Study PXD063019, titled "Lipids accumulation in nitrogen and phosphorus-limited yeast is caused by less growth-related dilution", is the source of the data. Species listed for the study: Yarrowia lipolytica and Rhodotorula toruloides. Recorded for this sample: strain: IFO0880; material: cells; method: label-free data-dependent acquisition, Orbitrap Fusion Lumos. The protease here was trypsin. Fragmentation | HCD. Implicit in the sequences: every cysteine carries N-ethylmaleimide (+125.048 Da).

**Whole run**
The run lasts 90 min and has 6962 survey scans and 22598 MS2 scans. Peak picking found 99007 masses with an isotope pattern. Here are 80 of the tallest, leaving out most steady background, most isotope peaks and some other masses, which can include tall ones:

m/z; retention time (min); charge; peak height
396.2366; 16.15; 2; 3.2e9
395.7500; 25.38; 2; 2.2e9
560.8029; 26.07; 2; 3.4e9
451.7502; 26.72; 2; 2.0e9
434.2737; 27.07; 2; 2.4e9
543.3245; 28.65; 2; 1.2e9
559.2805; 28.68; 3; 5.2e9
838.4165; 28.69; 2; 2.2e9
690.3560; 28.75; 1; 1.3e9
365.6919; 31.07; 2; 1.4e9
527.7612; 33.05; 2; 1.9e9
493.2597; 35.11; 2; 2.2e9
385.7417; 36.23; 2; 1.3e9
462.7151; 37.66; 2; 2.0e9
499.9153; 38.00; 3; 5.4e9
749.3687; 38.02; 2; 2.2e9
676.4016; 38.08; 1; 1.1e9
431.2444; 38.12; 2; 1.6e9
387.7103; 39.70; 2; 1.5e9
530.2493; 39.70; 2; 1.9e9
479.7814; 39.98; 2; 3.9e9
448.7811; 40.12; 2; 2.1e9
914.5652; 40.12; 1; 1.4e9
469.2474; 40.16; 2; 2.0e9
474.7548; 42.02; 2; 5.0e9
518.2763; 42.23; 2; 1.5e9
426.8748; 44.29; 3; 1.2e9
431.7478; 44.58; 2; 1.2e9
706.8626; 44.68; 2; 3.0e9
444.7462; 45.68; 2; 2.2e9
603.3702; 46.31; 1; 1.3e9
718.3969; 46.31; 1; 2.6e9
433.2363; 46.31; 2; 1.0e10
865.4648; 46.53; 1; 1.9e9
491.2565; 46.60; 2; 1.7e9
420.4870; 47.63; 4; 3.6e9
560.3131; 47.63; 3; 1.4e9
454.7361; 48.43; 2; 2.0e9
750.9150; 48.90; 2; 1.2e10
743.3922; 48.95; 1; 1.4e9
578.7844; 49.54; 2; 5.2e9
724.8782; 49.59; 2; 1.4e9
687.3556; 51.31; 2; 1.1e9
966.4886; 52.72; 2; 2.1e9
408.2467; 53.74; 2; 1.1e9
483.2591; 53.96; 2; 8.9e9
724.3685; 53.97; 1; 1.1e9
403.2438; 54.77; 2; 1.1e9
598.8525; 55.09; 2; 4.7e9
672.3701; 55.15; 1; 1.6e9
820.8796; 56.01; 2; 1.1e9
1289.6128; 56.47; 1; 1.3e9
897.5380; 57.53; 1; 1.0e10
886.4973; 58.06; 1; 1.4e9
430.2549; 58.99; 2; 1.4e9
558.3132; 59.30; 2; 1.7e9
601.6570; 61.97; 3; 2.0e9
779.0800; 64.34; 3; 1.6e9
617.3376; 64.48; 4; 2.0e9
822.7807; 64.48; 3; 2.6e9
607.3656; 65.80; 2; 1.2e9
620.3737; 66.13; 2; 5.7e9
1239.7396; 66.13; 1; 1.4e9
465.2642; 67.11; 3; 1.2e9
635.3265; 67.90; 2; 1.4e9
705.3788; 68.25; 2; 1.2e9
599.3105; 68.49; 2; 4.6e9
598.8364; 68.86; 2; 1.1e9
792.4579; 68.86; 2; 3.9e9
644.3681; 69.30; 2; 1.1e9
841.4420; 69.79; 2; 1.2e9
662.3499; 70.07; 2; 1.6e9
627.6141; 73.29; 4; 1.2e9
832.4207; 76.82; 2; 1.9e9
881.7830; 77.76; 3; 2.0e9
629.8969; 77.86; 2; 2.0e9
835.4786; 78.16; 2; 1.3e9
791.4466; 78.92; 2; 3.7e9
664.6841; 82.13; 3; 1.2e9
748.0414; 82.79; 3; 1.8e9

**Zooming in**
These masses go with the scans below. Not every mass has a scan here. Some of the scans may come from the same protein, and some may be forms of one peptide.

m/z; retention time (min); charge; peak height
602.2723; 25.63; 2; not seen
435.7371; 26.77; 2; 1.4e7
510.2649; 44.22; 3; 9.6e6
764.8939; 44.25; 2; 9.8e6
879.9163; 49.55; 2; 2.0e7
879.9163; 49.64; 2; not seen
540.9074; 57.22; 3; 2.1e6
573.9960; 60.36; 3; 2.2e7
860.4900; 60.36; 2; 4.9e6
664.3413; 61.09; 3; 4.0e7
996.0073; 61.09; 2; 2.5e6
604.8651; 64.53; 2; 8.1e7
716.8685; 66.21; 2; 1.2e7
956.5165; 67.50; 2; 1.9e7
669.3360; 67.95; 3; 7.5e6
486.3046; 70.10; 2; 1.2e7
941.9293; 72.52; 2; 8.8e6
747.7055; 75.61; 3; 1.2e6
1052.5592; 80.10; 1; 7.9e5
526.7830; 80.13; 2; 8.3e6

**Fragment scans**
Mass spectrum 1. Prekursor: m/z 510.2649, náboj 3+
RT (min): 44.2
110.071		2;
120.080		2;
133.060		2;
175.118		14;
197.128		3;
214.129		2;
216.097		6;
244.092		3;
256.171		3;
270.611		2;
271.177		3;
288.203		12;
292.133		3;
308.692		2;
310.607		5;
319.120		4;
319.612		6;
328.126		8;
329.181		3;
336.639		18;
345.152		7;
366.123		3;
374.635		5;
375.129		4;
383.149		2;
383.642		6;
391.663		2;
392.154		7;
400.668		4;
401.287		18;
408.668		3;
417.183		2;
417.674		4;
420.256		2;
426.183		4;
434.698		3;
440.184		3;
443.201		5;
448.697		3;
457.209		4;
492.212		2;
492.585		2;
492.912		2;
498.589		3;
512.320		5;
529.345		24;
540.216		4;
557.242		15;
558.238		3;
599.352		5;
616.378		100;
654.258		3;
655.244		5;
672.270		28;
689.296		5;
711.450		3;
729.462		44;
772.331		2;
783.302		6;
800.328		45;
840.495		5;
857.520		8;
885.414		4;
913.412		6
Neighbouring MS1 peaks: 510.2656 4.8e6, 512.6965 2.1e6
Leading candidate: GRDNNDQLSQIIR
How sure: 0.99
Fragment annotation:
616.378 → y5
800.328 → b7
729.462 → y6
672.270 → b6
529.345 → y4
336.639 → b6 2+
401.287 → y3
557.242 → b5
175.118 → y1
288.203 → y2
328.126 → b6-NH3 2+
857.520 → y7
392.154 → b7-NH3 2+
216.097 → internal SQ
913.412 → b8
783.302 → b7-NH3
443.201 → b4
512.320 → y4-NH3
655.244 → b6-NH3
840.495 → y7-NH3
599.352 → y5-NH3
885.414 → a8
457.209 → b8 2+
540.216 → b5-NH3
400.668 → b7 2+
329.181 → internal QLS
271.177 → y2-NH3
711.450 → y6-H2O
654.258 → b6-H2O
448.697 → b8-NH3 2+
244.092 → internal DQ
270.611 → b5-NH3 2+
214.129 → b2
772.331 → a7
492.212 → b9-NH3 2+
420.256 → y7-H2O 2+
308.692 → y5 2+
391.663 → b7-H2O 2+

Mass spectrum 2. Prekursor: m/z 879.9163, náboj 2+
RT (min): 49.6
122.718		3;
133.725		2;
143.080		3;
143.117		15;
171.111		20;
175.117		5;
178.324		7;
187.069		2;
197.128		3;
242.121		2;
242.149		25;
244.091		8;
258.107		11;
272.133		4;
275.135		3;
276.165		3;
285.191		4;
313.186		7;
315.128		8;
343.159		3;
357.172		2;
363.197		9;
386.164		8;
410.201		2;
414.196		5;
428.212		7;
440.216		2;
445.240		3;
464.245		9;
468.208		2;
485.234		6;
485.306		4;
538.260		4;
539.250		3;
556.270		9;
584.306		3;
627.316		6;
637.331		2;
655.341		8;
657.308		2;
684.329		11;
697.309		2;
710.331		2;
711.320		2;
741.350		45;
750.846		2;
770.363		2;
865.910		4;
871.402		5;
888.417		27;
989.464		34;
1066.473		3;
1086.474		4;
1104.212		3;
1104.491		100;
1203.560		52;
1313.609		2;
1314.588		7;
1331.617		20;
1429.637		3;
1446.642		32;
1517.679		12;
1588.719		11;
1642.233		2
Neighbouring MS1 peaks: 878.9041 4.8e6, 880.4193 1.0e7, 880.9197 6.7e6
Leading candidate: AVAADQVDTFGGYTSTR
How sure: 0.99
Fragment annotation:
1104.491 → y10
1203.560 → y11
741.350 → y7
989.464 → y9
1446.642 → y13
888.417 → y8
242.149 → b3
1331.617 → y12
171.111 → b2
143.117 → a2
1517.679 → y14
684.329 → y6
258.107 → internal AAD
1588.719 → y15
464.245 → y4
363.197 → y3
556.270 → b6
244.091 → internal DQ
386.164 → internal AADQ
655.341 → b7
315.128 → internal ADQ
1314.588 → y12-NH3
313.186 → b4
428.212 → b5
175.117 → y1
414.196 → internal ADQV
1086.474 → y10-H2O
538.260 → b6-H2O
285.191 → a4
143.080 → internal AA
343.159 → internal DQV
276.165 → y2
770.363 → b8
410.201 → b5-H2O
1313.609 → y12-H2O
187.069 → internal AD
657.308 → y12-H2O 2+
637.331 → b7-H2O

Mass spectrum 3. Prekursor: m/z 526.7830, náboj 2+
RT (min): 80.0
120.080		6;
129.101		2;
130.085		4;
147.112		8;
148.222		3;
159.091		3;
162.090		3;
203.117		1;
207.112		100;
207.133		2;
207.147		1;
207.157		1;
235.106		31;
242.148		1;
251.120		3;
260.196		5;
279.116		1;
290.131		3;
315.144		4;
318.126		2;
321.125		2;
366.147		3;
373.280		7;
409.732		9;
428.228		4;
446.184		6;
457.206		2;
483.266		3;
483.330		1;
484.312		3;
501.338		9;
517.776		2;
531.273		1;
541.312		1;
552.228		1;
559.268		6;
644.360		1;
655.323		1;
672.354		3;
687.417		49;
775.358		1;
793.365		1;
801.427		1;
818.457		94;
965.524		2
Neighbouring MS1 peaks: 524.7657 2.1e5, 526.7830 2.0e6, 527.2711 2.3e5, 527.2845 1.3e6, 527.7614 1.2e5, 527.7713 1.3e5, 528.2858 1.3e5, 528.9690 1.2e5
Leading candidate: SFMWQLLK
How sure: 0.99
Fragment annotation:
207.112 → a2
818.457 → y6
687.417 → y5
235.106 → b2
409.732 → y6 2+
501.338 → y4
147.112 → y1
373.280 → y3
120.080 → imm F
446.184 → internal MWQ
559.268 → internal MWQL
260.196 → y2
428.228 → internal WQL
130.085 → y1-NH3
315.144 → internal WQ
483.266 → y7 2+
159.091 → imm W
366.147 → b3
484.312 → y4-NH3
290.131 → internal MW-CO
251.120 → internal FM-CO
318.126 → internal MW
965.524 → y7
129.101 → y1-H2O
517.776 → precursor-H2O 2+
552.228 → b4
541.312 → internal WQLL
801.427 → y6-NH3
483.330 → y4-H2O
793.365 → b6
775.358 → b6-H2O
242.148 → internal QL
279.116 → internal FM

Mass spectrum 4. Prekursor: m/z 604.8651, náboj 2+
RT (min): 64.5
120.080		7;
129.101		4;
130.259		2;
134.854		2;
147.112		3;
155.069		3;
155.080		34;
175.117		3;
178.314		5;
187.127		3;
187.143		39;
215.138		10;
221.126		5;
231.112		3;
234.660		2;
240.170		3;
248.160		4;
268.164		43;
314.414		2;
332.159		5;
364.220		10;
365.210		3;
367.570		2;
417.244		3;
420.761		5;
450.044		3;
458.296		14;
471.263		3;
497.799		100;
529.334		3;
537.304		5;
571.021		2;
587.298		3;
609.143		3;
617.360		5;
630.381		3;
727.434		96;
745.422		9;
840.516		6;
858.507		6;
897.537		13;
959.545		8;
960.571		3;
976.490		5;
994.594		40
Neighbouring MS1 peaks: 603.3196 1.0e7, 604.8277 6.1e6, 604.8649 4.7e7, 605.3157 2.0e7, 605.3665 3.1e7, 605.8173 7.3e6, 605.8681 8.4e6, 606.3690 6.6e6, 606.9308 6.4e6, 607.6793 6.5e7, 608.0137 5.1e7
Leading candidate: TIPGLPTAPLTK
How sure: 0.99
Fragment annotation:
497.799 → y10 2+
727.434 → y7
268.164 → internal IPG
994.594 → y10
187.143 → a2
155.080 → internal PG
458.296 → y4
897.537 → y9
215.138 → b2
364.220 → y7 2+
840.516 → y8
420.761 → y8 2+
537.304 → internal PGLPTA
248.160 → y2
129.101 → y1-H2O
529.334 → y5
630.381 → y6
147.112 → y1
Likely co-fragmented peptide: FTTLQSLEIR (2+), giving y1 175.117, y3 417.244, y5 617.360, y6 745.422, y7 858.507, y8 959.545

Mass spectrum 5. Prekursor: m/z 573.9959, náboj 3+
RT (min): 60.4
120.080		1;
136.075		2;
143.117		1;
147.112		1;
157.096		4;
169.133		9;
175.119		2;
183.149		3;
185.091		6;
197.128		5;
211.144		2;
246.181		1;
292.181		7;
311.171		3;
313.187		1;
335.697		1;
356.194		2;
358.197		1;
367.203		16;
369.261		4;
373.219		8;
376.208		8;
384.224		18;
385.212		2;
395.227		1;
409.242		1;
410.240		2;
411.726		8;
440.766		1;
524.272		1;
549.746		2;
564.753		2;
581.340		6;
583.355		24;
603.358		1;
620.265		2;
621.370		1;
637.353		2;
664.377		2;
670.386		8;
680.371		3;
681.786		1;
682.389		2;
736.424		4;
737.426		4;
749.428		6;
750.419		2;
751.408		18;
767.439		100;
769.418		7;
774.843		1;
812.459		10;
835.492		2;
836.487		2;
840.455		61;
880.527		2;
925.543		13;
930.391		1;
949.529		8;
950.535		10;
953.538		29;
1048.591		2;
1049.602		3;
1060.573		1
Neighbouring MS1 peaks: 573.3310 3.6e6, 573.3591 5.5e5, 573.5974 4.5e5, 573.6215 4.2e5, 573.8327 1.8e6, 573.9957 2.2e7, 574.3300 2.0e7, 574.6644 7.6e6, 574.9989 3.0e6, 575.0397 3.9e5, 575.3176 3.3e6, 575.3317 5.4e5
Leading candidate: RIVPDTSAIPSPIPTR
How sure: 0.99
Fragment annotation:
767.439 → y7
840.455 → b8
953.538 → b9
583.355 → y5
751.408 → b7-H2O
384.224 → y7 2+
925.543 → a9
812.459 → a8
169.133 → internal VP-CO
670.386 → y6
411.726 → b8-H2O 2+
373.219 → y3
376.208 → b7-H2O 2+
769.418 → b7
292.181 → y5 2+
185.091 → internal PS
581.340 → b5
749.428 → y7-H2O
197.128 → internal VP
369.261 → b3
157.096 → internal PS-CO
183.149 → internal IP-CO
682.389 → b6
880.527 → y8
385.212 → b7 2+
356.194 → y3-NH3
664.377 → b6-H2O
175.119 → y1
750.419 → y7-NH3
211.144 → internal IP
409.242 → internal PIPT
395.227 → internal IPSP
440.766 → y8 2+
335.697 → y6 2+

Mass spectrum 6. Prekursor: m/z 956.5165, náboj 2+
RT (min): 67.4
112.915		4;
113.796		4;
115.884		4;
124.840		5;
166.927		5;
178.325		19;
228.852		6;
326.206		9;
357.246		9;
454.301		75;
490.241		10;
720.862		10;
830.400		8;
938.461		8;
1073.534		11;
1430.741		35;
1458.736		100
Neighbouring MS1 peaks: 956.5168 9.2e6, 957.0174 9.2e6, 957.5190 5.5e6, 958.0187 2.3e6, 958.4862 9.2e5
Leading candidate: [+42.0106]-SFGRPANTSLSLGGAPPLK
How sure: 0.60
Fragment annotation:
1458.736 → b15
454.301 → y4
1430.741 → a15
1073.534 → b10
490.241 → b4
720.862 → b15-H2O 2+
357.246 → y3

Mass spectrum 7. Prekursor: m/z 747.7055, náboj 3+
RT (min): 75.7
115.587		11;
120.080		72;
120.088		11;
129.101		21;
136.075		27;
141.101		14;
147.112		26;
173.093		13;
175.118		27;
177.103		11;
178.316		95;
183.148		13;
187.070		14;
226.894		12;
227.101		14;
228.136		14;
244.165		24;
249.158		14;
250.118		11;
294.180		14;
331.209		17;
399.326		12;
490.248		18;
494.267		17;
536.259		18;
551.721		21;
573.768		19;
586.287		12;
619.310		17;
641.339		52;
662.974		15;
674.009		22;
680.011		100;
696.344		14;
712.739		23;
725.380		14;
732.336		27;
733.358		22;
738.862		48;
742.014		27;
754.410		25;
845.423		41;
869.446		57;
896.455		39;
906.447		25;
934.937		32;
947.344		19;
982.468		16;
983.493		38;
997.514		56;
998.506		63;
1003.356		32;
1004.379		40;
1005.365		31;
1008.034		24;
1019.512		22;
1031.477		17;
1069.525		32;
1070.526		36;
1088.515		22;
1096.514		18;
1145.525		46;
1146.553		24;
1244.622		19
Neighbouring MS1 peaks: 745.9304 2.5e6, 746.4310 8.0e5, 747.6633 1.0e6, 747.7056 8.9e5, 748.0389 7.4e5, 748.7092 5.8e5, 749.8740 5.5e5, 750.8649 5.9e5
Leading candidate: REGNQFLGEGGVQDIFYGVR
How sure: 0.99
Fragment annotation:
120.080 → imm F
869.446 → y7
997.514 → y8
641.339 → y5
1145.525 → b11
845.423 → b7
136.075 → imm Y
175.118 → y1
742.014 → precursor-NH3 3+
732.336 → b6
754.410 → y6
1088.515 → b10
1244.622 → b12
490.248 → y8-H2O 2+
1031.477 → b9
331.209 → y3
494.267 → y4

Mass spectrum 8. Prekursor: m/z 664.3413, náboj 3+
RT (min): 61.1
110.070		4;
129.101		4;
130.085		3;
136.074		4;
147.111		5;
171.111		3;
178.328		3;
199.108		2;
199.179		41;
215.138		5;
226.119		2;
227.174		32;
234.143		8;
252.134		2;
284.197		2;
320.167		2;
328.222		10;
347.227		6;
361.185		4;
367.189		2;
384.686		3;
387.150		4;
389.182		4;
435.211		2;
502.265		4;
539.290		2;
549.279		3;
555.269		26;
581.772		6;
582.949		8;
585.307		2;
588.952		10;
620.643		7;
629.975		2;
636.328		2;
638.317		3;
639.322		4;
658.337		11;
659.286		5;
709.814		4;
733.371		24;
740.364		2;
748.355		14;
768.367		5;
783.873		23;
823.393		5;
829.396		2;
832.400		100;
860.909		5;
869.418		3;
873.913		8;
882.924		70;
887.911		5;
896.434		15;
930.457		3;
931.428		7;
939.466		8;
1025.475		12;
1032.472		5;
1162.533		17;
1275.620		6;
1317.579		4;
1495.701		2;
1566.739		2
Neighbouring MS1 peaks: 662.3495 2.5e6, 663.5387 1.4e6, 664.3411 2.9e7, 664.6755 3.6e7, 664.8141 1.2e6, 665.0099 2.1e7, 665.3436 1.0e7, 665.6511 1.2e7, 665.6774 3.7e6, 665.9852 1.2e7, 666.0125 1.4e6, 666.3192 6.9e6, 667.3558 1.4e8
Leading candidate: ILTPAGYLHEYPSSDLSK
How sure: 0.99
Fragment annotation:
832.400 → y15 2+
882.924 → y16 2+
199.179 → a2
227.174 → b2
555.269 → y15 3+
733.371 → y7
783.873 → y14 2+
1162.533 → y10
896.434 → y8
748.355 → y13 2+
1025.475 → y9
658.337 → precursor-H2O 3+
328.222 → b3
588.952 → y16 3+
939.466 → y17 2+
873.913 → y16-H2O 2+
234.143 → y2
347.227 → y3
1275.620 → y11
581.772 → y10 2+
147.111 → y1
215.138 → internal LT
823.393 → y15-H2O 2+
387.150 → internal PSSD
389.182 → internal PAGY
639.322 → internal PAGYLH
110.070 → imm H
502.265 → internal PAGYL
136.074 → imm Y
129.101 → y1-H2O
930.457 → y17-H2O 2+
171.111 → internal TP-CO
638.317 → y11 2+
130.085 → y1-NH3
1495.701 → y13
199.108 → internal TP
226.119 → internal PAG
539.290 → b10-H2O 2+
367.189 → y7 2+
1566.739 → y14

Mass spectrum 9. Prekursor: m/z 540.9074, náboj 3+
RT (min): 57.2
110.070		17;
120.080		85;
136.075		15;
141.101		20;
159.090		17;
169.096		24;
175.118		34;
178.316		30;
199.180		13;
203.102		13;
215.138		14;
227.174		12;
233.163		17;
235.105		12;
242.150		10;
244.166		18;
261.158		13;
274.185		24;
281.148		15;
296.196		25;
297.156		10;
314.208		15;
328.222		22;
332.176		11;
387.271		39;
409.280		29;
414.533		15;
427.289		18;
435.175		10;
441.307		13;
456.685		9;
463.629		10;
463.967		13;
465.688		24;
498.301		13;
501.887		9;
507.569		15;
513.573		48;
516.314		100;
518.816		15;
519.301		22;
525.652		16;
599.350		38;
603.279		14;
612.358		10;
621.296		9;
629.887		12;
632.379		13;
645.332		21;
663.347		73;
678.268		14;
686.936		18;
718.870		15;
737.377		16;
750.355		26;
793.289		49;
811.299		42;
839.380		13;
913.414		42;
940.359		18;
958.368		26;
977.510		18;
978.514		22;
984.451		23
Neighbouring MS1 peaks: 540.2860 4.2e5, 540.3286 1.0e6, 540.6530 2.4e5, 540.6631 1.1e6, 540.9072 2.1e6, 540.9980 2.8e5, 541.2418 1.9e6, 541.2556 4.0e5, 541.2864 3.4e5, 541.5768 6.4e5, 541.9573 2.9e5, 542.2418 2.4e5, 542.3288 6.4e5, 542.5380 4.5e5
Leading candidate: EWHENDFM[+15.9949]ELVR
How sure: 0.99
Fragment annotation:
516.314 → y4
120.080 → imm F
663.347 → y5
793.289 → b6-H2O
811.299 → b6
387.271 → y3
599.350 → y5-CH4SO
175.118 → y1
958.368 → b7
274.185 → y2
645.332 → y5-H2O
940.359 → b7-H2O
159.090 → imm W
110.070 → imm H
678.268 → b5-H2O
498.301 → y4-H2O
332.176 → y5 2+
435.175 → b3-H2O

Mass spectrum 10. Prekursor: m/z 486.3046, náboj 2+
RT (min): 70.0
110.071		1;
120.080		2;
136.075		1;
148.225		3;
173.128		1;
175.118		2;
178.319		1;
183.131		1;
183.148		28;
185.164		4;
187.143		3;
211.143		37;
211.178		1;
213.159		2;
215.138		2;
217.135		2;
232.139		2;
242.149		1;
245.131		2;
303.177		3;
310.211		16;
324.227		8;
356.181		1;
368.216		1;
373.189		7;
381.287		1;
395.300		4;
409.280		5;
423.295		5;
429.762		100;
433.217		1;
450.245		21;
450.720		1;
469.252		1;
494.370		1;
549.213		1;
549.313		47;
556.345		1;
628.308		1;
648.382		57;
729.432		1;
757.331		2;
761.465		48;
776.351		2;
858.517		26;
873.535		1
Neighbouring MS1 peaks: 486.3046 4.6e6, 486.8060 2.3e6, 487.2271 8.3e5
Leading candidate: IPLVVFAGR
How sure: 0.99
Fragment annotation:
429.762 → y8 2+
648.382 → y6
761.465 → y7
549.313 → y5
211.143 → b2
183.148 → a2
858.517 → y8
450.245 → y4
310.211 → internal PLV
324.227 → b3
409.280 → internal PLVV
423.295 → b4
395.300 → a4
185.164 → internal LV-CO
303.177 → y3
213.159 → internal LV
120.080 → imm F
175.118 → y1
232.139 → y2
433.217 → y4-NH3
556.345 → internal PLVVF

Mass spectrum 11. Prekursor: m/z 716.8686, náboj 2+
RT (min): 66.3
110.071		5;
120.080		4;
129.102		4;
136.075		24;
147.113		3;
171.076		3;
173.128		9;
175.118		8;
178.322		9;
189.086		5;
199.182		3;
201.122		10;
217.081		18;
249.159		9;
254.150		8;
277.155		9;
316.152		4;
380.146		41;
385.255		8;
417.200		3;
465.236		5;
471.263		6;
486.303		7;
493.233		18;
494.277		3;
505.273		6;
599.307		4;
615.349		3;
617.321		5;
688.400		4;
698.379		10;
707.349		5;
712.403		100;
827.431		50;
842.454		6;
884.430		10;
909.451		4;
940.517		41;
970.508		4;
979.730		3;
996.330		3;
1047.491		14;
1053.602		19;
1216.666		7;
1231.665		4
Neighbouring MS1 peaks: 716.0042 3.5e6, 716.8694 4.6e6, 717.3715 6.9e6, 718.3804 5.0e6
Leading candidate: SEYLLDPETPLR
How sure: 0.99
Fragment annotation:
712.403 → y6
827.431 → y7
940.517 → y8
380.146 → b3
136.075 → imm Y
1053.602 → y9
217.081 → b2
493.233 → b4
249.159 → internal YL-CO
277.155 → internal YL
385.255 → y3
175.118 → y1
486.303 → y4
1216.666 → y10
189.086 → a2
465.236 → a4
615.349 → y5

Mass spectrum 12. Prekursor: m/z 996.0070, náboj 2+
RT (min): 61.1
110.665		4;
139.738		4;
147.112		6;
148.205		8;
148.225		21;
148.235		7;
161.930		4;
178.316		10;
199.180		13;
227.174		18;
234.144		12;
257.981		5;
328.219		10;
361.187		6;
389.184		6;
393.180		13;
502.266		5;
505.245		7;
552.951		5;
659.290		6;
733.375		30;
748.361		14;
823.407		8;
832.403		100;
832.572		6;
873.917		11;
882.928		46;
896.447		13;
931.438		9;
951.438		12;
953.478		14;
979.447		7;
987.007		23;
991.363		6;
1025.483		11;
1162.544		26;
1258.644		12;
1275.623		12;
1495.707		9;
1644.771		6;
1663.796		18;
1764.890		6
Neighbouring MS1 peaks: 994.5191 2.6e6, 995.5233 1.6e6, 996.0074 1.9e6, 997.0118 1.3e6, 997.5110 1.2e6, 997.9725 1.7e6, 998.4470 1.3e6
The same neutral mass as scan 8, in a different charge state and at about the same time. Shared peaks include scan 8's y8, y9, y10, y11, y13, y13 2+, y15 2+ and y16 2+.
Leading candidate: ILTPAGYLHEYPSSDLSK
How sure: 0.99
Fragment annotation:
832.403 → y15 2+
882.928 → y16 2+
733.375 → y7
1162.544 → y10
987.007 → precursor-H2O 2+
1663.796 → y15
227.174 → b2
748.361 → y13 2+
896.447 → y8
199.180 → a2
234.144 → y2
1258.644 → b11
1275.623 → y11
1025.483 → y9
873.917 → y16-H2O 2+
328.219 → b3
1495.707 → y13
823.407 → y15-H2O 2+
147.112 → y1
1644.771 → b15
389.184 → internal PAGY
502.266 → internal PAGYL

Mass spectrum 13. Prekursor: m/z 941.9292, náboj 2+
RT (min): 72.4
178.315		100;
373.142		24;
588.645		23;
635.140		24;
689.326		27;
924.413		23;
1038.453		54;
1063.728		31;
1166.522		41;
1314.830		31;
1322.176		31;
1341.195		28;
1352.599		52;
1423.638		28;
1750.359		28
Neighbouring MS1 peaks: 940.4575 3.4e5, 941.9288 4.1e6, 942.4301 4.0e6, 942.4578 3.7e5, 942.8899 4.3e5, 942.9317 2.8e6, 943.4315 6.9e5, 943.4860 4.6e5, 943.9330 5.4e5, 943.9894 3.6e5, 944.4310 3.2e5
Leading candidate: AIQM[+15.9949]AWQTFDEWNAR
How sure: 0.90
Fragment annotation:
1038.453 → y8
1352.599 → y10
1166.522 → y9
1423.638 → y11

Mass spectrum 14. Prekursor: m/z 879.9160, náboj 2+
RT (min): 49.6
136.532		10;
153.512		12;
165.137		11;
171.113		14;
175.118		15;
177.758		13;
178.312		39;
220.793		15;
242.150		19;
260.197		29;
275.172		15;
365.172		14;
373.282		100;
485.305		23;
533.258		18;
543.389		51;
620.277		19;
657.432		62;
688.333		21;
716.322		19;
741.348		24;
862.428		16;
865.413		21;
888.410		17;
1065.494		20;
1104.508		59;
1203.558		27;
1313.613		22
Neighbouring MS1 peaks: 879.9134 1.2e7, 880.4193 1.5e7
The same precursor as scan 2 and at about the same time. Recurring here: scan 2's b2, b3, y1, y7, y8, y10 and y11.
Leading candidate: AVAADQVDTFGGYTSTR
How sure: 0.90
Fragment annotation:
1104.508 → y10
1203.558 → y11
741.348 → y7
1313.613 → y12-H2O
242.150 → b3
888.410 → y8
175.118 → y1
171.113 → b2

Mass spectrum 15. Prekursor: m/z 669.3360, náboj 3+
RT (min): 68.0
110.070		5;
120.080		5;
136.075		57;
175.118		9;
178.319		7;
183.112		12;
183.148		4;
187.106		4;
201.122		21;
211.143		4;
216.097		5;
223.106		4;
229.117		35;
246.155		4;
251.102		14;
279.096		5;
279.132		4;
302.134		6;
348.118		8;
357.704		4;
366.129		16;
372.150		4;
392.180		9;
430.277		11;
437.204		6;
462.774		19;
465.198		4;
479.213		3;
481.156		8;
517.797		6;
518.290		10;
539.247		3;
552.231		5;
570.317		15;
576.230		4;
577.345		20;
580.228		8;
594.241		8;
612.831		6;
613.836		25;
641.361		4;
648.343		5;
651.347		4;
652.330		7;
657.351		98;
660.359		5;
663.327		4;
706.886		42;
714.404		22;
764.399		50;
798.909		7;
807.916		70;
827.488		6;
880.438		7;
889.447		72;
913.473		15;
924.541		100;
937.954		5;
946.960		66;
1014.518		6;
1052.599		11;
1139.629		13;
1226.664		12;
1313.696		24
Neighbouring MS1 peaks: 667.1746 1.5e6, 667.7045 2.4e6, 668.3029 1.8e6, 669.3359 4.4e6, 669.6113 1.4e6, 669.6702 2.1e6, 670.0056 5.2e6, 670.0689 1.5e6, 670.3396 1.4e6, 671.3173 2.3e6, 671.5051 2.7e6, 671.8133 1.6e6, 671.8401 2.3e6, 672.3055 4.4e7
Leading candidate: IDYSDVSSSQPLHFALAR
How sure: 0.99
Fragment annotation:
924.541 → y8
657.351 → y12 2+
889.447 → y16 2+
807.916 → y15 2+
946.960 → y17 2+
136.075 → imm Y
764.399 → y14 2+
706.886 → y13 2+
229.117 → b2
613.836 → y11 2+
1313.696 → y12
714.404 → y6
201.122 → a2
577.345 → y5
462.774 → y8 2+
366.129 → internal DYS
570.317 → y10 2+
251.102 → internal YS
1139.629 → y10
1226.664 → y11
1052.599 → y9
430.277 → y4
518.290 → y9-NH3 2+
392.180 → b3
175.118 → y1
594.241 → b5
348.118 → internal DYS-H2O
481.156 → internal DYSD
798.909 → y15-H2O 2+
880.438 → y16-H2O 2+
827.488 → y7
302.134 → internal SDV
937.954 → y17-H2O 2+
279.096 → internal DY
648.343 → y12-H2O 2+
120.080 → imm F
216.097 → internal SQ
110.070 → imm H
576.230 → b5-H2O
223.106 → internal YS-CO
465.198 → internal YSDV
357.704 → y6 2+
187.106 → internal VS
183.148 → internal PL-CO
246.155 → y2
211.143 → internal PL
663.327 → precursor-H2O 3+
479.213 → b4

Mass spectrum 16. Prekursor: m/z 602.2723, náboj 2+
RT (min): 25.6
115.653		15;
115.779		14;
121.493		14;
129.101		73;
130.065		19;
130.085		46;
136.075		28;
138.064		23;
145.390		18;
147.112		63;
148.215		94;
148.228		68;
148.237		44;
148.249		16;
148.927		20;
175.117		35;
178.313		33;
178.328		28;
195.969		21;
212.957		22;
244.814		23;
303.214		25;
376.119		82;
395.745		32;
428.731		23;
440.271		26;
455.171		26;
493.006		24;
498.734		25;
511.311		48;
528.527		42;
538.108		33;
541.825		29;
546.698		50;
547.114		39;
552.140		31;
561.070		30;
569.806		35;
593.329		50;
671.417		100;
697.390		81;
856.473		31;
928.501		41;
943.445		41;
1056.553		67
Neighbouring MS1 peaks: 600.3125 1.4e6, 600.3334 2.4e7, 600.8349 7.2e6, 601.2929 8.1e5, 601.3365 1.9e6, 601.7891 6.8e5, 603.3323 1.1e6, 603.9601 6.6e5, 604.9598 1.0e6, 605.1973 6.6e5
Leading candidate: MEDMWAHRK
How sure: 0.98
Fragment annotation:
376.119 → b3
697.390 → y5
129.101 → y1-H2O
147.112 → y1
511.311 → y4
130.085 → y1-NH3
943.445 → y7
440.271 → y3
303.214 → y2

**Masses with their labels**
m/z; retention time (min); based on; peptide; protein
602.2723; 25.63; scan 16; MEDMWAHRK; Ubiquitin-activating enzyme E1-like (A0A0K3CII7)
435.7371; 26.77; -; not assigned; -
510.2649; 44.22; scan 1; GRDNNDQLSQIIR; cyclin-dependent kinase (A0A0K3CJ54)
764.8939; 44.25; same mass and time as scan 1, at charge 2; GRDNNDQLSQIIR; cyclin-dependent kinase (A0A0K3CJ54)
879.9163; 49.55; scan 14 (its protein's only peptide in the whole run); AVAADQVDTFGGYTSTR; Secreted protein (A0A2T0A2M5) (rests on one peptide)
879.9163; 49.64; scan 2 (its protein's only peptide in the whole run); AVAADQVDTFGGYTSTR; Secreted protein (A0A2T0A2M5) (rests on one peptide)
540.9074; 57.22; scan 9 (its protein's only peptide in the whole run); EWHENDFM[+15.9949]ELVR; Phenylalanine--tRNA ligase, mitochondrial (A0A0K3CCH3) (rests on one peptide)
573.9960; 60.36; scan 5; RIVPDTSAIPSPIPTR; Ubiquitin-activating enzyme E1-like (A0A0K3CII7)
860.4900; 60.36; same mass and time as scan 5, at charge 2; RIVPDTSAIPSPIPTR; Ubiquitin-activating enzyme E1-like (A0A0K3CII7)
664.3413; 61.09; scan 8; ILTPAGYLHEYPSSDLSK; PH domain-containing protein (A0A0K3CQ73)
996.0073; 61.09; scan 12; ILTPAGYLHEYPSSDLSK; PH domain-containing protein (A0A0K3CQ73)
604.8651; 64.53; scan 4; TIPGLPTAPLTK; BY PROTMAP: gi|342319280|gb|EGU11229.1| Serine/arginine repetitive matrix protein 2 [Rhodotorula glutinis ATCC 204091] (A0A0K3C5K5)
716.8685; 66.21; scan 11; SEYLLDPETPLR; PH domain-containing protein (A0A0K3CQ73)
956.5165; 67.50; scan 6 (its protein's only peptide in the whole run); [+42.0106]-SFGRPANTSLSLGGAPPLK (uncertain); BY PROTMAP: gi|472587662|gb|EMS25158.1| cytochrome c oxidase assembly protein COX19 [Rhodosporidium toruloides NP11] gi|647398718|emb|CDR42897.1| RHTO0S07e05248g1_1 [Rhodosporidium toruloides] (A0A0K3CG43), if the peptide is right (rests on one peptide)
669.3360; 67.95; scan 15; IDYSDVSSSQPLHFALAR; Sodium/hydrogen exchanger family-domain containing protein (A0A2T0A7U1)
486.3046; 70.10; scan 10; IPLVVFAGR; Sodium/hydrogen exchanger family-domain containing protein (A0A2T0A7U1)
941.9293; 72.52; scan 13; AIQM[+15.9949]AWQTFDEWNAR; PH domain-containing protein (A0A0K3CQ73)
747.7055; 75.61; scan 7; REGNQFLGEGGVQDIFYGVR; PH domain-containing protein (A0A0K3CQ73)
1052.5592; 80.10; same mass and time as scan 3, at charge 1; SFMWQLLK; cyclin-dependent kinase (A0A0K3CJ54)
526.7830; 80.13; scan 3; SFMWQLLK; cyclin-dependent kinase (A0A0K3CJ54)

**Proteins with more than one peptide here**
- Scans 1 and 3: 2 peptides of cyclin-dependent kinase (FGENESH: predicted gene_8.398, A0A0K3CJ54). These scans cover residues 105-112 and 204-216 of its 328 residues.
- Scans 5 and 16: 2 peptides of Ubiquitin-activating enzyme E1-like (FGENESH: predicted gene_10.172, A0A0K3CII7). These scans cover residues 276-284 and 552-567 of its 647 residues.
- Scans 7, 8, 11, 12 and 13: 4 peptides of PH domain-containing protein (FGENESH: predicted gene_16.40, A0A0K3CQ73). These scans cover residues 93-112, 238-252, 284-295 and 334-351 of its 633 residues.
- Scans 10 and 15: 2 peptides of Sodium/hydrogen exchanger family-domain containing protein (AAT19DRAFT_15655, A0A2T0A7U1). These scans cover residues 866-883 and 902-910 of its 998 residues.